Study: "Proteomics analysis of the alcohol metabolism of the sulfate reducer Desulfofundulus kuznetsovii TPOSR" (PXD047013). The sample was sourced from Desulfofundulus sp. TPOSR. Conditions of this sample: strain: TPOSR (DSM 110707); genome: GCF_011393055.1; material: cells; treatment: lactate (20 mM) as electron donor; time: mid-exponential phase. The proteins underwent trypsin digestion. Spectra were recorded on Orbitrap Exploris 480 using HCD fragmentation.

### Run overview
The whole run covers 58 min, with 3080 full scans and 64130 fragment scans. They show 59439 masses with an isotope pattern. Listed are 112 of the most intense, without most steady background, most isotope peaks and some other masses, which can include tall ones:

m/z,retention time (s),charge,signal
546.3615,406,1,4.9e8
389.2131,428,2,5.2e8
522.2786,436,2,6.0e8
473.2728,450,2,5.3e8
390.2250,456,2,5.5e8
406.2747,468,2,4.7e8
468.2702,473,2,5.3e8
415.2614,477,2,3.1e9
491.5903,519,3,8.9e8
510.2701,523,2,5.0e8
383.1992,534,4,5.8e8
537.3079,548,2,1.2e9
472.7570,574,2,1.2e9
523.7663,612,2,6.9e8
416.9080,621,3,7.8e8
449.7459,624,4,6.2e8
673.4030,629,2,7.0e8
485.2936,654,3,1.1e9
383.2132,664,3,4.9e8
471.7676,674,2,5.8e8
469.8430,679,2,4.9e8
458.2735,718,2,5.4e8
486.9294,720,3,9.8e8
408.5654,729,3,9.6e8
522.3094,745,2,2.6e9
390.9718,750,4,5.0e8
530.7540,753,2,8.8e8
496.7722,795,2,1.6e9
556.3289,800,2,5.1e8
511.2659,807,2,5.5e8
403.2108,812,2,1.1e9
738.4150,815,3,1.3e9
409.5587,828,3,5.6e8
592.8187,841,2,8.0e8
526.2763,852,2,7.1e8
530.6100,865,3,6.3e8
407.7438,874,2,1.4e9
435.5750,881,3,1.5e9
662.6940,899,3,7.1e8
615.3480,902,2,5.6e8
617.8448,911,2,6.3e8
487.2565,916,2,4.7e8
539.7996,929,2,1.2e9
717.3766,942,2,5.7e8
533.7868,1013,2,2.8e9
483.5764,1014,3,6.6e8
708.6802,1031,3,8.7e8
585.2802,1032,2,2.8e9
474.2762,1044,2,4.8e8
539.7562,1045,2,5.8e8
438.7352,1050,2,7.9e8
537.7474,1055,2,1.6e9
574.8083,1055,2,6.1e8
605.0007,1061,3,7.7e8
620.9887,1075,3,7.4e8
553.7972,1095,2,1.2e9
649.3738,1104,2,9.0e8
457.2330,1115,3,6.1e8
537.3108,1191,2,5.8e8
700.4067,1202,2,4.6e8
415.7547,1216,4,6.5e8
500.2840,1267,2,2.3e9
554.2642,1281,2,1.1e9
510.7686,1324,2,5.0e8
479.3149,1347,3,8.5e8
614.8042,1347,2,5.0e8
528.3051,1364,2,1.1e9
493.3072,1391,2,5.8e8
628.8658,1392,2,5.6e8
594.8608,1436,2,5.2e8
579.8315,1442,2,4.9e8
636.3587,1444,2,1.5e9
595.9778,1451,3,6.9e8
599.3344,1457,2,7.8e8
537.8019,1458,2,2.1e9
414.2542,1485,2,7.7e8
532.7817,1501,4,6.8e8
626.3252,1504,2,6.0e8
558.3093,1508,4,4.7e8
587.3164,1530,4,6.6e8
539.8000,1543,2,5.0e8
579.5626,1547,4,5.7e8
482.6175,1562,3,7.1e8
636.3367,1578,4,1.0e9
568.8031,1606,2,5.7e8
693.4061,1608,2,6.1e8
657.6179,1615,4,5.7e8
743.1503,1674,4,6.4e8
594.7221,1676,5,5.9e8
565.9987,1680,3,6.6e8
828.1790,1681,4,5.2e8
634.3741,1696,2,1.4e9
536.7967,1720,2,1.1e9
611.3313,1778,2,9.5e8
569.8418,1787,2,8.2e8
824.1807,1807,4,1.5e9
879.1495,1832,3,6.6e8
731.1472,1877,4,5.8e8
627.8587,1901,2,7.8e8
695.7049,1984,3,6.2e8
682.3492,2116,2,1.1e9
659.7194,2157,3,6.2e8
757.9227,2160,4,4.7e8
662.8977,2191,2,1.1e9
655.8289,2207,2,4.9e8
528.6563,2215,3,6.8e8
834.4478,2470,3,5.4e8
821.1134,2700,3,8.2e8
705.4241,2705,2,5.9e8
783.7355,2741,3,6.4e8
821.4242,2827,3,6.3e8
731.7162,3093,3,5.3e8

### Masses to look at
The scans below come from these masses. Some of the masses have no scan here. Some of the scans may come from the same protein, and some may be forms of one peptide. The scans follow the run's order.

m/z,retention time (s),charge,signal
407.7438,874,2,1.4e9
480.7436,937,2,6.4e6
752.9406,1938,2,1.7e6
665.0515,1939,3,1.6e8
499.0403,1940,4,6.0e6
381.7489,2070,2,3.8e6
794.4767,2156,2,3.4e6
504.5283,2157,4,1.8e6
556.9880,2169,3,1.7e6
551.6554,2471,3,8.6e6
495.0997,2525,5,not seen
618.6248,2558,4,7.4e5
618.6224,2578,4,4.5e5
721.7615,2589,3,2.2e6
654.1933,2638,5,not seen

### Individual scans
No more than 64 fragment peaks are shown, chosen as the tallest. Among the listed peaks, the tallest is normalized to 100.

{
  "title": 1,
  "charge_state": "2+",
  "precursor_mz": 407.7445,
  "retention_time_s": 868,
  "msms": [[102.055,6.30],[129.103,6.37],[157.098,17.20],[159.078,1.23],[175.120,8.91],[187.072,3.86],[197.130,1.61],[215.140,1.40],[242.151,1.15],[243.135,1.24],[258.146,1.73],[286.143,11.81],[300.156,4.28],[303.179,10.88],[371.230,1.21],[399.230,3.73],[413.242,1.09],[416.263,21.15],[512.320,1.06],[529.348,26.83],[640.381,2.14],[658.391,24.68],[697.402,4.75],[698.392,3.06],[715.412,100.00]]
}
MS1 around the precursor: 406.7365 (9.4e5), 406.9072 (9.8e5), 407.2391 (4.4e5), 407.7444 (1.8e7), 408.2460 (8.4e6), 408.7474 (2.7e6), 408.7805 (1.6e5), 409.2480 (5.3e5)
Assignments: y6 715.412, y4 529.348, y5 658.391, y3 416.263, b2 157.098, b3 286.143, y2 303.179, y1 175.120, a2 129.103, immonium E 102.055, y6-H2O 697.402, internal GEL 300.156, internal GE 187.072, b4 399.230, y6-NH3 698.392, y5-H2O 640.381, a3 258.146, internal EL-CO 215.140, internal EL 243.135, internal GE-CO 159.078, a4 371.230, internal IQ 242.151, internal GELI 413.242, y4-NH3 512.320
Top candidate: VGELIQR 99%

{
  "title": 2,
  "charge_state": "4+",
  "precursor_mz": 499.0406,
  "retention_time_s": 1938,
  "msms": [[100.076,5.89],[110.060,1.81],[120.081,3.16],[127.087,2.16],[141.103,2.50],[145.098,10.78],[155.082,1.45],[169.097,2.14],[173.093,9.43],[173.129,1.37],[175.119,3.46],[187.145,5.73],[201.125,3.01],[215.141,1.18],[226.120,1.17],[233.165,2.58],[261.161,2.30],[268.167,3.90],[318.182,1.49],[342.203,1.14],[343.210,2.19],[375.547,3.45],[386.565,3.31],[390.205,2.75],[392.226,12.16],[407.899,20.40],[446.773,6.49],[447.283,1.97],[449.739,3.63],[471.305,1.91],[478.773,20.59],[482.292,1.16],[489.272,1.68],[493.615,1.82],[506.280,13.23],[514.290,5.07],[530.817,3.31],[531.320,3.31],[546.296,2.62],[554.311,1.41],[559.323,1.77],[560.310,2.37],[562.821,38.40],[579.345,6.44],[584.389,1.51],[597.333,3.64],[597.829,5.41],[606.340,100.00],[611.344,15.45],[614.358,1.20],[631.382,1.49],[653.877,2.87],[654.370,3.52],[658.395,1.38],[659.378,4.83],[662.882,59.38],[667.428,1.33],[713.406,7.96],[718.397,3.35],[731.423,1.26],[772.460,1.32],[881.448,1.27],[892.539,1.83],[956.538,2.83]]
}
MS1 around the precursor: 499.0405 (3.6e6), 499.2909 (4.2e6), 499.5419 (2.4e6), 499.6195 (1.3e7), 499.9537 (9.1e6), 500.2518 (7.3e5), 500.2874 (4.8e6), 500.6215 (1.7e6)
Assignments: y10^2 562.821, y8^2 478.773, y11^3 407.899, y11^2 611.344, y8-CH4SO^2 446.773, y11-CH4SO^2 579.345, y9^2 514.290, b6 659.378, internal GLP 268.167, y1 175.119, y10^3 375.547, y10-CH4SO^2 530.817, y10-CH4SO^2 isotope 531.320, immonium F 120.081, y8 956.538, b3 390.205, a2 233.165, b2 261.161, y3 343.210, y4 471.305, y8-CH4SO 892.539, b4 489.272, y5 584.389, a6 631.382, y6-CH4SO 667.428, b7 772.460, y6 731.423, y9-CH4SO^2 482.292, internal LEV 342.203
Top candidate: FLEVIGLPPAPQM[+15.9949]IKAPR 99%

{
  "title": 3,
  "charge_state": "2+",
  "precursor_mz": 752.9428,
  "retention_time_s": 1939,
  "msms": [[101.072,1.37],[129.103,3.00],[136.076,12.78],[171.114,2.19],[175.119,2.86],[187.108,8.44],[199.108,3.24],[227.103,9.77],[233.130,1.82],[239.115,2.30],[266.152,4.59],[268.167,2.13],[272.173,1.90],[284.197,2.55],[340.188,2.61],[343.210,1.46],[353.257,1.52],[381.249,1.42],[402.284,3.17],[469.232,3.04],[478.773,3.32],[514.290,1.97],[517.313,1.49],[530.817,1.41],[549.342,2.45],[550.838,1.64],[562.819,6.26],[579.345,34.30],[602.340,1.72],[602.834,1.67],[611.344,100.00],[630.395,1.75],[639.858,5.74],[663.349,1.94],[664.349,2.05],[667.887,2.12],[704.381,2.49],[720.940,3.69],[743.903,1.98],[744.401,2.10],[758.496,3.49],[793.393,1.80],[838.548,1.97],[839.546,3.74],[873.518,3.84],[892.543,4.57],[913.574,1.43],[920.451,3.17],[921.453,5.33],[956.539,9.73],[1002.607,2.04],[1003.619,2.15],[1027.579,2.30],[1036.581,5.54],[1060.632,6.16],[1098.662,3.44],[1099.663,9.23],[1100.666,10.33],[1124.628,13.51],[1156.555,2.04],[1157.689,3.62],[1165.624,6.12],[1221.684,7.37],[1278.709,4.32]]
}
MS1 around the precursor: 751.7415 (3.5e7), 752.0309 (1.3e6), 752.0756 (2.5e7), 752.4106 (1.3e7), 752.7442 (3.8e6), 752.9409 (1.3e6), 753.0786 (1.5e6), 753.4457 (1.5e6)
Compared with scan 2, this peptide measures about 488.26 Da lighter. Recurring here: that scan's y1, y3, y8, y8^2, y9^2, y10^2 and y11^2. Moved by the same mass: scan 2's b6 to 171.114 (b2 here), b7 to 284.197 (b3 here).
Assignments: y11^2 611.344, y11-CH4SO^2 579.345, y10 1124.628, y8 956.539, y11 1221.684, y10^2 562.819, y10-CH4SO 1060.632, internal PPA 266.152, y8-CH4SO 892.543, p-CH4SO^2 720.940, y11-CH4SO 1157.689, y8^2 478.773, y1 175.119, b3 284.197, b6 549.342, y9 1027.579, b2 171.114, internal GLP 268.167, y12^2 667.887, y9^2 514.290, y2 272.173, y11-NH3^2 602.834, a4 353.257, y3 343.210, b4 381.249, y10-CH4SO^2 530.817, immonium Q 101.072
Top candidate: IGLPPAPQM[+15.9949]IKAPR 95%

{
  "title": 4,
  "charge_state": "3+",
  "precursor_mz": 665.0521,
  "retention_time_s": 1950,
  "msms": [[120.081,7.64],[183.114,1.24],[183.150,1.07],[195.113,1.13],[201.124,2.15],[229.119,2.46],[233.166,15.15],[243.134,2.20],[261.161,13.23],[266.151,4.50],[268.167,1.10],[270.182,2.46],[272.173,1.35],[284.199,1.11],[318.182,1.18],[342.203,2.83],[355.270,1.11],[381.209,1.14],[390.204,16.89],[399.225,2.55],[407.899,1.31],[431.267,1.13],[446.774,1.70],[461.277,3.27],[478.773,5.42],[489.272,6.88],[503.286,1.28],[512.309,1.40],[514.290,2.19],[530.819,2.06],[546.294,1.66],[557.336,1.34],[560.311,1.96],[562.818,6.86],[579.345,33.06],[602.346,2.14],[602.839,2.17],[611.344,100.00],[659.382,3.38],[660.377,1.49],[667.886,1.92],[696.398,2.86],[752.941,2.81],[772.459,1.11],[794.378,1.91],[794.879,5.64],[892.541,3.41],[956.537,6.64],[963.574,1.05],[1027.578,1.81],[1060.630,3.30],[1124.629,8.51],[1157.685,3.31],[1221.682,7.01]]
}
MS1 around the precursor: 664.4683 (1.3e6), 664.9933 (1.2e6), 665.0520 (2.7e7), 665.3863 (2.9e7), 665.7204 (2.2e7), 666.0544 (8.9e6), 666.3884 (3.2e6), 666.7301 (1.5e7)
The same neutral mass as scan 2, in a different charge state and at about the same time. Shared peaks include that scan's b4, b6, b7, y8, y8^2, y9^2, y10^2 and y11^2.
Assignments: y11^2 611.344, y11-CH4SO^2 579.345, b3 390.204, a2 233.166, b2 261.161, y10 1124.629, immonium F 120.081, y11 1221.682, b4 489.272, y10^2 562.818, y8 956.537, y8^2 478.773, internal PPA 266.151, y8-CH4SO 892.541, b6 659.382, y11-CH4SO 1157.685, y10-CH4SO 1060.630, a4 461.277, y13^2 696.398, internal LEV 342.203, y14^2 752.941, internal EVIG 399.225, internal VIG 270.182, internal EV 229.119, internal LE 243.134, y9^2 514.290, internal EV-CO 201.124, y10-CH4SO^2 530.819, y12^2 667.886, y9 1027.578, y8-CH4SO^2 446.774, y2 272.173, internal PP 195.113, internal IGL 284.199, b7 772.459, internal GLP 268.167, y9-CH4SO 963.574
Top candidate: FLEVIGLPPAPQM[+15.9949]IKAPR 99%

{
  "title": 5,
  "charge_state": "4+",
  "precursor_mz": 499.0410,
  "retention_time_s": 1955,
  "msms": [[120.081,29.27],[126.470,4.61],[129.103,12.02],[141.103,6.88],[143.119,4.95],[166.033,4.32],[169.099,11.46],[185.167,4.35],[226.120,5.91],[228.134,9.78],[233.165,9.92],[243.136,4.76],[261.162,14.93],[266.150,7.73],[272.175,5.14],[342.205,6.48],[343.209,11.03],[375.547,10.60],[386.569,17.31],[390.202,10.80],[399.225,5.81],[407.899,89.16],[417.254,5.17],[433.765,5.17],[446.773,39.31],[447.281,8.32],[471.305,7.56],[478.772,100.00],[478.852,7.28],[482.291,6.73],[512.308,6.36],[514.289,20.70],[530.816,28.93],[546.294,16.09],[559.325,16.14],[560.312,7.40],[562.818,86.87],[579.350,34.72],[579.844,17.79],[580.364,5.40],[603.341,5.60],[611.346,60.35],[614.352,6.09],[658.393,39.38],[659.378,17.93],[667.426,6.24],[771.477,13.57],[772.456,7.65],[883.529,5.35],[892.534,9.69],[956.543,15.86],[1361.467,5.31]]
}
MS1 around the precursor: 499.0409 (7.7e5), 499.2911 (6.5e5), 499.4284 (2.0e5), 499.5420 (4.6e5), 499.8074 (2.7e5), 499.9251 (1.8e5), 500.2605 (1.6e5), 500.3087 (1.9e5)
Same neutral mass as scan 4, in a different charge state and at about the same time. Recurring here: scan 4's b6, b7, y2, y8, y8^2, y9^2, y10^2 and y11^2.
Assignments: y8^2 478.772, y11^3 407.899, y10^2 562.818, y11^2 611.346, y8-CH4SO^2 446.773, immonium F 120.081, y10-CH4SO^2 530.816, y9^2 514.289, b6 659.378, y8 956.543, b2 261.162, internal PA 169.099, y3 343.209, b3 390.202, y10^3 375.547, a2 233.165, y8-CH4SO 892.534, internal PPA 266.150, b7 772.456, y4 471.305, internal PA-CO 141.103, y9-CH4SO^2 482.291, internal LEV 342.205, y6-CH4SO 667.426, internal PQ 226.120, internal EVIG 399.225, y2 272.175, internal LE 243.136
Top candidate: FLEVIGLPPAPQM[+15.9949]IKAPR 99%

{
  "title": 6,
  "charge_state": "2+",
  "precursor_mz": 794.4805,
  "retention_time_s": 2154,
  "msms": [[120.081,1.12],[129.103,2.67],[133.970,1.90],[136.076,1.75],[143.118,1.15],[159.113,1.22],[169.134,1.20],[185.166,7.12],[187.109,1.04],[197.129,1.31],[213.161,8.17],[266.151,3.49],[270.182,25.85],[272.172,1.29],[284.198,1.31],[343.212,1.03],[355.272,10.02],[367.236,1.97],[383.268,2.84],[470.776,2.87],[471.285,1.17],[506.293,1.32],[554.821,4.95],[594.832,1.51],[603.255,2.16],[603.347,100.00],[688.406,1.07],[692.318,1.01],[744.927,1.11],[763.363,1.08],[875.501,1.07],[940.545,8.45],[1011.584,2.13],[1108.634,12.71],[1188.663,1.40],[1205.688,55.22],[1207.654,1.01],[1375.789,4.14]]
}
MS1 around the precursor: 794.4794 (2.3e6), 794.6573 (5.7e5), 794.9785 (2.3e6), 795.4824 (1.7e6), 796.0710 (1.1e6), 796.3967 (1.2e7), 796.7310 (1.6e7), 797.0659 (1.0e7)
Assignments: y11^2 603.347, y11 1205.688, b3 270.182, y10 1108.634, a4 355.272, y8 940.545, b2 213.161, a2 185.166, y10^2 554.821, y13 1375.789, internal PPA 266.151, y8^2 470.776, b4 383.268, y9 1011.584, y11-NH3^2 594.832, y11-NH3 1188.663, y9^2 506.293, internal IGL 284.198, y2 272.172, y13^2 688.406, y3 343.212
Top candidate: VIGLPPAPQMIKAPR 99%

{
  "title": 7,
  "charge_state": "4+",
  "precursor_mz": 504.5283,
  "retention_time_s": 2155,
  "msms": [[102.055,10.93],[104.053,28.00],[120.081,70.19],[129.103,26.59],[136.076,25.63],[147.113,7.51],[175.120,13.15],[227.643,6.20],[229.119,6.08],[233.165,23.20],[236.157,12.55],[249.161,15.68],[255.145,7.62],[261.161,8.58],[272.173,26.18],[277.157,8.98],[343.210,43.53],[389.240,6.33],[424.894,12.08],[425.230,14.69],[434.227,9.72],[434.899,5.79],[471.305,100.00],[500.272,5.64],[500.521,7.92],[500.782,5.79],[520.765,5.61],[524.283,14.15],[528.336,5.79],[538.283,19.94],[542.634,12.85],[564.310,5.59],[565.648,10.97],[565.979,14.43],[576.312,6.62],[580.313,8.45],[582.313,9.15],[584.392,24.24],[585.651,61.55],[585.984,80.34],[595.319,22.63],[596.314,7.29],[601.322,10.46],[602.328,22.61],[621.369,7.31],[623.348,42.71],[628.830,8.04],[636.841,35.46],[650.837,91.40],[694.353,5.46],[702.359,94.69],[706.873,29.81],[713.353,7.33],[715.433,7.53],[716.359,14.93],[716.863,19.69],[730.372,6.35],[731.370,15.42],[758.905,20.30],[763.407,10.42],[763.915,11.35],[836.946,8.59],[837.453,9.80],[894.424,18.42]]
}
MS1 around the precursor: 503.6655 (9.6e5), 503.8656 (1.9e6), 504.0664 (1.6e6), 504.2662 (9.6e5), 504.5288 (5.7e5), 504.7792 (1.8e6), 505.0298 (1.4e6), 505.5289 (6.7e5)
Assignments: no ion series assigned
Top candidate: no confident match

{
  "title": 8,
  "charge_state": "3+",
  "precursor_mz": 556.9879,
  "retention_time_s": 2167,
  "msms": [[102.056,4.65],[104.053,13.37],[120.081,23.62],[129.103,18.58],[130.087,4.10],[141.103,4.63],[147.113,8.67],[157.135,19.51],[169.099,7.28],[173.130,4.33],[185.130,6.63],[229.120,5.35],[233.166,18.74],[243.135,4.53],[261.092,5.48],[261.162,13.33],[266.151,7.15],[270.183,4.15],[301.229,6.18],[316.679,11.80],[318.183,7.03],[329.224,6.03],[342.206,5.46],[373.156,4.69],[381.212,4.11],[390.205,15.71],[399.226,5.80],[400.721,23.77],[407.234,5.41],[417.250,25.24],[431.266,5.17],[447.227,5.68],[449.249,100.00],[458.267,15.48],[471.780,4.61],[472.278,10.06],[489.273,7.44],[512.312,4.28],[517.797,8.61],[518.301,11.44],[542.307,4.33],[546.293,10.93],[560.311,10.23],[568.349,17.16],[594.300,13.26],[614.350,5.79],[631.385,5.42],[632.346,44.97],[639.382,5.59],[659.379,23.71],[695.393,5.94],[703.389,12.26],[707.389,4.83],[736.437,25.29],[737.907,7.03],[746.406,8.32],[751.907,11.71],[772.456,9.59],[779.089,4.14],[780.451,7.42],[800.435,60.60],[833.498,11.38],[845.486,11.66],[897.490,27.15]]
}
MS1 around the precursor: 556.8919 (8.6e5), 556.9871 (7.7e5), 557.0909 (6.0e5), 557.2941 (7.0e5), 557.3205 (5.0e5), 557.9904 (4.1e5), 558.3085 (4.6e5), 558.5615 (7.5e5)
Relative to scan 2, this peptide measures about 324.19 Da lighter. Recurring here: scan 2's b2, b3, b4, b6 and b7. Shifted by that mass, divided by the ion's charge: that scan's y4 to 147.113 (y1 here), y6 to 407.234 (y3 here), y8 to 632.346 (y5 here), y8^2 to 316.679 (y5^2 here), y10^2 to 400.721 (y7^2 here).
Assignments: y8^2 449.249, y7 800.435, y5 632.346, y8 897.490, y7-CH4SO 736.437, y8-CH4SO^2 417.250, y7^2 400.721, b6 659.379, immonium F 120.081, a2 233.166, y1-H2O 129.103, y5-CH4SO 568.349, b3 390.205, immonium M 104.053, b2 261.162, y6 703.389, y5^2 316.679, b7 772.456, y1 147.113, b4 489.273, internal PA 169.099, internal PPA 266.151, internal EVIG 399.226, y6-CH4SO 639.382, internal LEV 342.206, a6 631.385, y3 407.234, internal EV 229.120, internal PQM[+15.9949] 373.156, immonium E 102.056, internal PA-CO 141.103, internal LE 243.135, internal VIG 270.183, y1-NH3 130.087
Top candidate: FLEVIGLPPAPQM[+15.9949]IK 99%

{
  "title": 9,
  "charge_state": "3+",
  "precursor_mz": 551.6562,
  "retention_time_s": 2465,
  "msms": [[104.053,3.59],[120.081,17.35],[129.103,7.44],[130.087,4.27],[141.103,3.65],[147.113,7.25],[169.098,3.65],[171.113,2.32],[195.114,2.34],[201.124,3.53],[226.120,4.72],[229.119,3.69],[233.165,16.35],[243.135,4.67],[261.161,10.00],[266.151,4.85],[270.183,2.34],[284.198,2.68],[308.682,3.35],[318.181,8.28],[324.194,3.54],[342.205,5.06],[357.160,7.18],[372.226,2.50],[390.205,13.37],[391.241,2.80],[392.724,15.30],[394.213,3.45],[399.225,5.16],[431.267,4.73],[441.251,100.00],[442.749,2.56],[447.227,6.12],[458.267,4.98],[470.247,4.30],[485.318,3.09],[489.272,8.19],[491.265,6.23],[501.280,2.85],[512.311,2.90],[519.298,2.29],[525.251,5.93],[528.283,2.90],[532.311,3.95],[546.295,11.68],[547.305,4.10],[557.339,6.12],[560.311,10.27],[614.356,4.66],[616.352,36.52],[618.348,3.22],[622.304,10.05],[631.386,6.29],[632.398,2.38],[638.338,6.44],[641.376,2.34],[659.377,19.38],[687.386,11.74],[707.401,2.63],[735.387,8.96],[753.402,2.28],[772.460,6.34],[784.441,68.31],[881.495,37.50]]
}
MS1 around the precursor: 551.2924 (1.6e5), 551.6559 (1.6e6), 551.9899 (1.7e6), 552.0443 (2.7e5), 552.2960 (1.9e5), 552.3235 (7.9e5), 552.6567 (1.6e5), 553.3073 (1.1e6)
Relative to scan 8, the neutral mass is about 16.00 Da lighter. Recurring here: that scan's b2, b3, b4, b6, b7 and y1. Shifted by that mass, divided by the ion's charge: that scan's y3 to 391.241, y5 to 616.352, y5^2 to 308.682, y6 to 687.386, y7 to 784.441.
Assignments: y8^2 441.251, y7 784.441, y8 881.495, y5 616.352, b6 659.377, immonium F 120.081, a2 233.165, y7^2 392.724, b3 390.205, y6 687.386, internal PPAPQM 622.304, b2 261.161, b4 489.272, y1-H2O 129.103, y1 147.113, internal PQM 357.160, internal PAPQMI 638.338, b7 772.460, a6 631.386, internal PPAPQ 491.265, internal PAPQM 525.251, internal EVIG 399.225, internal LEV 342.205, internal PPA 266.151, internal PQ 226.120, internal LE 243.135, internal PQMI 470.247, y1-NH3 130.087, internal EV 229.119, internal PA-CO 141.103, internal PA 169.098, immonium M 104.053, internal LEV-H2O 324.194, internal EV-CO 201.124, internal PAPQ 394.213, y5^2 308.682, y3 391.241, internal IGL 284.198, internal PP 195.114, internal VIG 270.183, internal IG 171.113, y4 519.298
Top candidate: FLEVIGLPPAPQMIK 95%

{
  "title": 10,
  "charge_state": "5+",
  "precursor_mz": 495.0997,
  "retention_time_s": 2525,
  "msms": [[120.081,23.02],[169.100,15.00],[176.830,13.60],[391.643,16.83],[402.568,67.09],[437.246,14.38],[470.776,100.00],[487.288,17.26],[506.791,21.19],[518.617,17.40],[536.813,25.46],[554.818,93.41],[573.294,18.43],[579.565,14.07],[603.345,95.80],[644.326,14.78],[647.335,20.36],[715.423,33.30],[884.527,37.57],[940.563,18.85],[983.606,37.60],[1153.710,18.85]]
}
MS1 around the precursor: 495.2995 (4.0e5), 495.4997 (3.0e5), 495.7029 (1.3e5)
Compared with scan 6, the neutral mass is about 883.52 Da heavier. Recurring here: that scan's y8^2, y10^2 and y11^2. Moved by the same mass: scan 6's b3 to 1153.710 (b11 here).
Assignments: y8^2 470.776, y11^2 603.345, y10^2 554.818, y11^3 402.568, b9 983.606, b8 884.527, y6 715.423, immonium F 120.081, b11 1153.710
Top candidate: VGLPKFLEVIGLPPAPQMIKAPR 90%

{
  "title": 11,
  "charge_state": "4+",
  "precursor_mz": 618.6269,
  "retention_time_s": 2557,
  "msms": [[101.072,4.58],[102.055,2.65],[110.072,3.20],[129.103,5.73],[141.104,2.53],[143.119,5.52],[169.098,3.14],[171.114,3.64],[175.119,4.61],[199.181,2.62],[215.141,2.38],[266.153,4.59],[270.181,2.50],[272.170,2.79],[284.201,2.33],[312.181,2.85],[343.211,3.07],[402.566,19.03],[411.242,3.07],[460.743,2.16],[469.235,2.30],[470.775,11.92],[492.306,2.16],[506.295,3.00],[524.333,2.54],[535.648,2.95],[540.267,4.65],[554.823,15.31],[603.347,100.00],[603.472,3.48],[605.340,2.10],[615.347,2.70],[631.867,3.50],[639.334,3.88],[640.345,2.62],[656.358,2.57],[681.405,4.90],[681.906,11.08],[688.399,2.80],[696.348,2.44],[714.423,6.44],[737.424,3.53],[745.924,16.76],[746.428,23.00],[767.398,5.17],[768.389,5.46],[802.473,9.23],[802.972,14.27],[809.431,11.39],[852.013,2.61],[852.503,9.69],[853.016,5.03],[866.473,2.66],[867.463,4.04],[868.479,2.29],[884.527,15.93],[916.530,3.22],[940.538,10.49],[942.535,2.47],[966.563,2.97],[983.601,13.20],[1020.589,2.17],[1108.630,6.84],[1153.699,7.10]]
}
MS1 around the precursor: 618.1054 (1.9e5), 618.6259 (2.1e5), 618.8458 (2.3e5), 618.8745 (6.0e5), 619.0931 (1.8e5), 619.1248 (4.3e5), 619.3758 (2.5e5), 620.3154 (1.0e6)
Same neutral mass as scan 10, in a different charge state. Shared peaks include that scan's b8, b9, b11, y8^2, y10^2, y11^2 and y11^3.
Assignments: y11^2 603.347, y11^3 402.566, b8 884.527, y10^2 554.823, b9 983.601, y8^2 470.775, y8 940.538, b11 1153.699, y10 1108.630, internal PKFLEV 714.423, a2 129.103, internal GL-CO 143.119, y1 175.119, internal PPA 266.153, immonium Q 101.072, internal GL 171.114, internal PA 169.098, y3 343.211, y9^2 506.295, b9-NH3 966.563, y13^2 688.399, y2 272.170, immonium E 102.055, internal PA-CO 141.104, b3 270.181, b9^2 492.306
Top candidate: VGLPKFLEVIGLPPAPQMIKAPR 90%

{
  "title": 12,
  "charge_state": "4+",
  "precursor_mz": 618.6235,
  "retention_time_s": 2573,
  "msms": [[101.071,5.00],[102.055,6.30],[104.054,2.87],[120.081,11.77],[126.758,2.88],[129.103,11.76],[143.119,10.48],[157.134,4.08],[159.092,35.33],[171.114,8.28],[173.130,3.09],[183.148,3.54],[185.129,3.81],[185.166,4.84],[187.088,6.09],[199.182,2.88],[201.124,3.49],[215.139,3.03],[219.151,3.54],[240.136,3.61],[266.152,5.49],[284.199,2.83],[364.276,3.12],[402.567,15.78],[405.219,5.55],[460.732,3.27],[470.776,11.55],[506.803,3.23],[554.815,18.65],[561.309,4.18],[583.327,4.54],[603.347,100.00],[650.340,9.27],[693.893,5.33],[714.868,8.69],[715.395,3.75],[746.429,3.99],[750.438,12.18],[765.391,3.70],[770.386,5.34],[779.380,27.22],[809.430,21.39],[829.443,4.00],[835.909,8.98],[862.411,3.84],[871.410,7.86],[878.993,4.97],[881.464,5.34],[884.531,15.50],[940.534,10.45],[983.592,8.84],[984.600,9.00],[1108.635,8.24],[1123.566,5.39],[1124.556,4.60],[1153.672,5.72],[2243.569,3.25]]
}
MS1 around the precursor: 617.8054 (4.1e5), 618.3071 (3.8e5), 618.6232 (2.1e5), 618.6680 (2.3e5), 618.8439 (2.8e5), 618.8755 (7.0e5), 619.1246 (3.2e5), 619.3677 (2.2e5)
Same neutral mass as scan 10, at another charge. The peaks in common include that scan's b8, b9, y8^2, y10^2, y11^2 and y11^3.
Assignments: y11^2 603.347, y10^2 554.815, y11^3 402.567, b8 884.531, immonium F 120.081, a2 129.103, y8^2 470.776, internal GL-CO 143.119, y8 940.534, b9 isotope 984.600, b9 983.592, internal GL 171.114, y10 1108.635, immonium E 102.055, internal PPA 266.152, immonium Q 101.071, immonium M 104.054, internal IGL 284.199
Top candidate: VGLPKFLEVIGLPPAPQMIKAPR 60%

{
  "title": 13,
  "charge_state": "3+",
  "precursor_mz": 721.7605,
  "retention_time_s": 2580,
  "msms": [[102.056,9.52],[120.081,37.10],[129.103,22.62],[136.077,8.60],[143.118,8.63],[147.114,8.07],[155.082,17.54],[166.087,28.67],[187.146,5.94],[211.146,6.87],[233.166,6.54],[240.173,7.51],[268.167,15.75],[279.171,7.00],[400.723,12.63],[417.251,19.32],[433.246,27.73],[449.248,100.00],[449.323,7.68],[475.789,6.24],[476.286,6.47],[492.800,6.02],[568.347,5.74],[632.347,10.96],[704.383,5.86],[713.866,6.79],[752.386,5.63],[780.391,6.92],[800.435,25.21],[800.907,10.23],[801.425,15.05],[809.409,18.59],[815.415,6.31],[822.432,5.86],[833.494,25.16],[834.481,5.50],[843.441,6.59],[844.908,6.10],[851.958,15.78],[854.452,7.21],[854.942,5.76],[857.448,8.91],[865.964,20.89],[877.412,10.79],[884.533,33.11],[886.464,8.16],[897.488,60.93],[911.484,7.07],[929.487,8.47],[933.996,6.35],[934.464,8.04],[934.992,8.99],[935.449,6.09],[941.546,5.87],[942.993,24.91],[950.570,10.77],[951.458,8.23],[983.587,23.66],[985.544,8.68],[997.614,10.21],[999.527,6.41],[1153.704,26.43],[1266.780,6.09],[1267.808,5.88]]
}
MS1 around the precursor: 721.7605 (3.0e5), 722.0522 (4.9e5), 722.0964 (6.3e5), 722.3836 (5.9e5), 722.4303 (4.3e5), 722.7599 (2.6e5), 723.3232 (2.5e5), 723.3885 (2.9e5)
Compared with scan 8, the neutral mass is about 494.32 Da heavier. Shared peaks include that scan's y1, y5, y7, y7^2, y8 and y8^2. Shifted by that mass: that scan's b3 to 884.533 (b8 here), b4 to 983.587 (b9 here), b6 to 1153.704 (b11 here), b7 to 1266.780 (b12 here).
Assignments: y8^2 449.248, y8 897.488, immonium F 120.081, b8 884.533, b11 1153.704, y7 800.435, y8-CH4SO 833.494, b9 983.587, a2 129.103, y8-CH4SO^2 417.251, internal GLP 268.167, y7^2 400.723, y5 632.347, immonium E 102.056, y1 147.114, internal LP 211.146, b12 1266.780, b11-H2O^2 568.347
Top candidate: VGLPKFLEVIGLPPAPQM[+15.9949]IK 90%

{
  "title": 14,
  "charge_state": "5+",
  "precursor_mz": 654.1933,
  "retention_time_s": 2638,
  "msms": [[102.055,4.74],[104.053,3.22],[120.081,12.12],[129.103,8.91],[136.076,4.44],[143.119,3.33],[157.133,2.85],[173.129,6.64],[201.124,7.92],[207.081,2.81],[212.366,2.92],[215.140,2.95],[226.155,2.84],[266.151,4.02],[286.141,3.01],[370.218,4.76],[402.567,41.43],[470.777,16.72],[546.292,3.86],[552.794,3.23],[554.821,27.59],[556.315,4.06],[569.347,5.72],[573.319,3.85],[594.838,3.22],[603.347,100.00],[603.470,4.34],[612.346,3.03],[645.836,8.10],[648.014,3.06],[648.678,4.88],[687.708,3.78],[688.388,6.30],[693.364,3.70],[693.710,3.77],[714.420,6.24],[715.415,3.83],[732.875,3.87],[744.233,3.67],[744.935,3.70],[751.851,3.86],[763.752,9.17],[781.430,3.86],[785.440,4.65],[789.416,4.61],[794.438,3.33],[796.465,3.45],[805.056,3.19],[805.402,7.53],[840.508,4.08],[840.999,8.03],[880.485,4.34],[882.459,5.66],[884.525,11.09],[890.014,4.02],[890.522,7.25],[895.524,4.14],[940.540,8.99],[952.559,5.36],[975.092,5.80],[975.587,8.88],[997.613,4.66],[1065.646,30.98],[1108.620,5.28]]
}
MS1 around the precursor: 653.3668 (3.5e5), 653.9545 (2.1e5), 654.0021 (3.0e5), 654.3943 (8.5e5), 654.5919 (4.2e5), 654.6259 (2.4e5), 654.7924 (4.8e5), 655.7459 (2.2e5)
Compared with scan 11, this peptide measures about 795.45 Da heavier. Shared peaks include scan 11's y8, y8^2, y10, y10^2, y11^2, y11^3 and y13^2. Moved by the same mass, divided by the ion's charge: scan 11's b3 to 1065.646 (b10 here), b9^2 to 890.014 (b16^2 here).
Assignments: y11^2 603.347, y11^3 402.567, b10 1065.646, y10^2 554.821, y8^2 470.777, immonium F 120.081, y8 940.540, a2 129.103, b27^3 975.587, b16^2 isotope 890.522, y13^2 688.388, internal PKFLEV 714.420, b18^2 975.092, b9 952.559, y10 1108.620, y10^3 370.218, immonium E 102.055, b8 895.524, b15^2 840.508, b16^2 890.014, internal PPA 266.151, y6 715.415, y14^2 744.935, b7 796.465, immonium M 104.053, y11-NH3^2 594.838, b3 286.141, internal PK 226.155
Top candidate: VGELIQRVGLPKFLEVIGLPPAPQMIKAPR 90%

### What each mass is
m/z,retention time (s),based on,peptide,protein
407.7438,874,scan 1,VGELIQR,Dissimilatory sulfite reductase alpha subunit (A0A1M6D9M2)
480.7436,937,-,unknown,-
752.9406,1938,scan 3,IGLPPAPQM[+15.9949]IKAPR,Dissimilatory sulfite reductase alpha subunit (A0A1M6D9M2)
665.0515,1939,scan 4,FLEVIGLPPAPQM[+15.9949]IKAPR,Dissimilatory sulfite reductase alpha subunit (A0A1M6D9M2)
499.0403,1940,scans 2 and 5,FLEVIGLPPAPQM[+15.9949]IKAPR,Dissimilatory sulfite reductase alpha subunit (A0A1M6D9M2)
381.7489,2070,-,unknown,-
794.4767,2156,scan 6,VIGLPPAPQMIKAPR,Dissimilatory sulfite reductase alpha subunit (A0A1M6D9M2)
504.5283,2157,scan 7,unknown,-
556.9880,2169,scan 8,FLEVIGLPPAPQM[+15.9949]IK,Dissimilatory sulfite reductase alpha subunit (A0A1M6D9M2)
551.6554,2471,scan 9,FLEVIGLPPAPQMIK,Dissimilatory sulfite reductase alpha subunit (A0A1M6D9M2)
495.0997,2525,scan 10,VGLPKFLEVIGLPPAPQMIKAPR,Dissimilatory sulfite reductase alpha subunit (A0A1M6D9M2)
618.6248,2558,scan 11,VGLPKFLEVIGLPPAPQMIKAPR,Dissimilatory sulfite reductase alpha subunit (A0A1M6D9M2)
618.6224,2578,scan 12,VGLPKFLEVIGLPPAPQMIKAPR (uncertain),"Dissimilatory sulfite reductase alpha subunit (A0A1M6D9M2), if the peptide is right"
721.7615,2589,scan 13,VGLPKFLEVIGLPPAPQM[+15.9949]IK,Dissimilatory sulfite reductase alpha subunit (A0A1M6D9M2)
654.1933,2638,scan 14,VGELIQRVGLPKFLEVIGLPPAPQMIKAPR,Dissimilatory sulfite reductase alpha subunit (A0A1M6D9M2)

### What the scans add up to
- Scans 1, 2, 3, 4, 5, 6, 8, 9, 10, 11, 13 and 14: 8 peptides of Dissimilatory sulfite reductase alpha subunit (SAMN02745219_00872, A0A1M6D9M2, Desulfofundulus thermosubterraneus). These scans cover residues 413-442 of its 471 residues. Scan 12 may belong here too.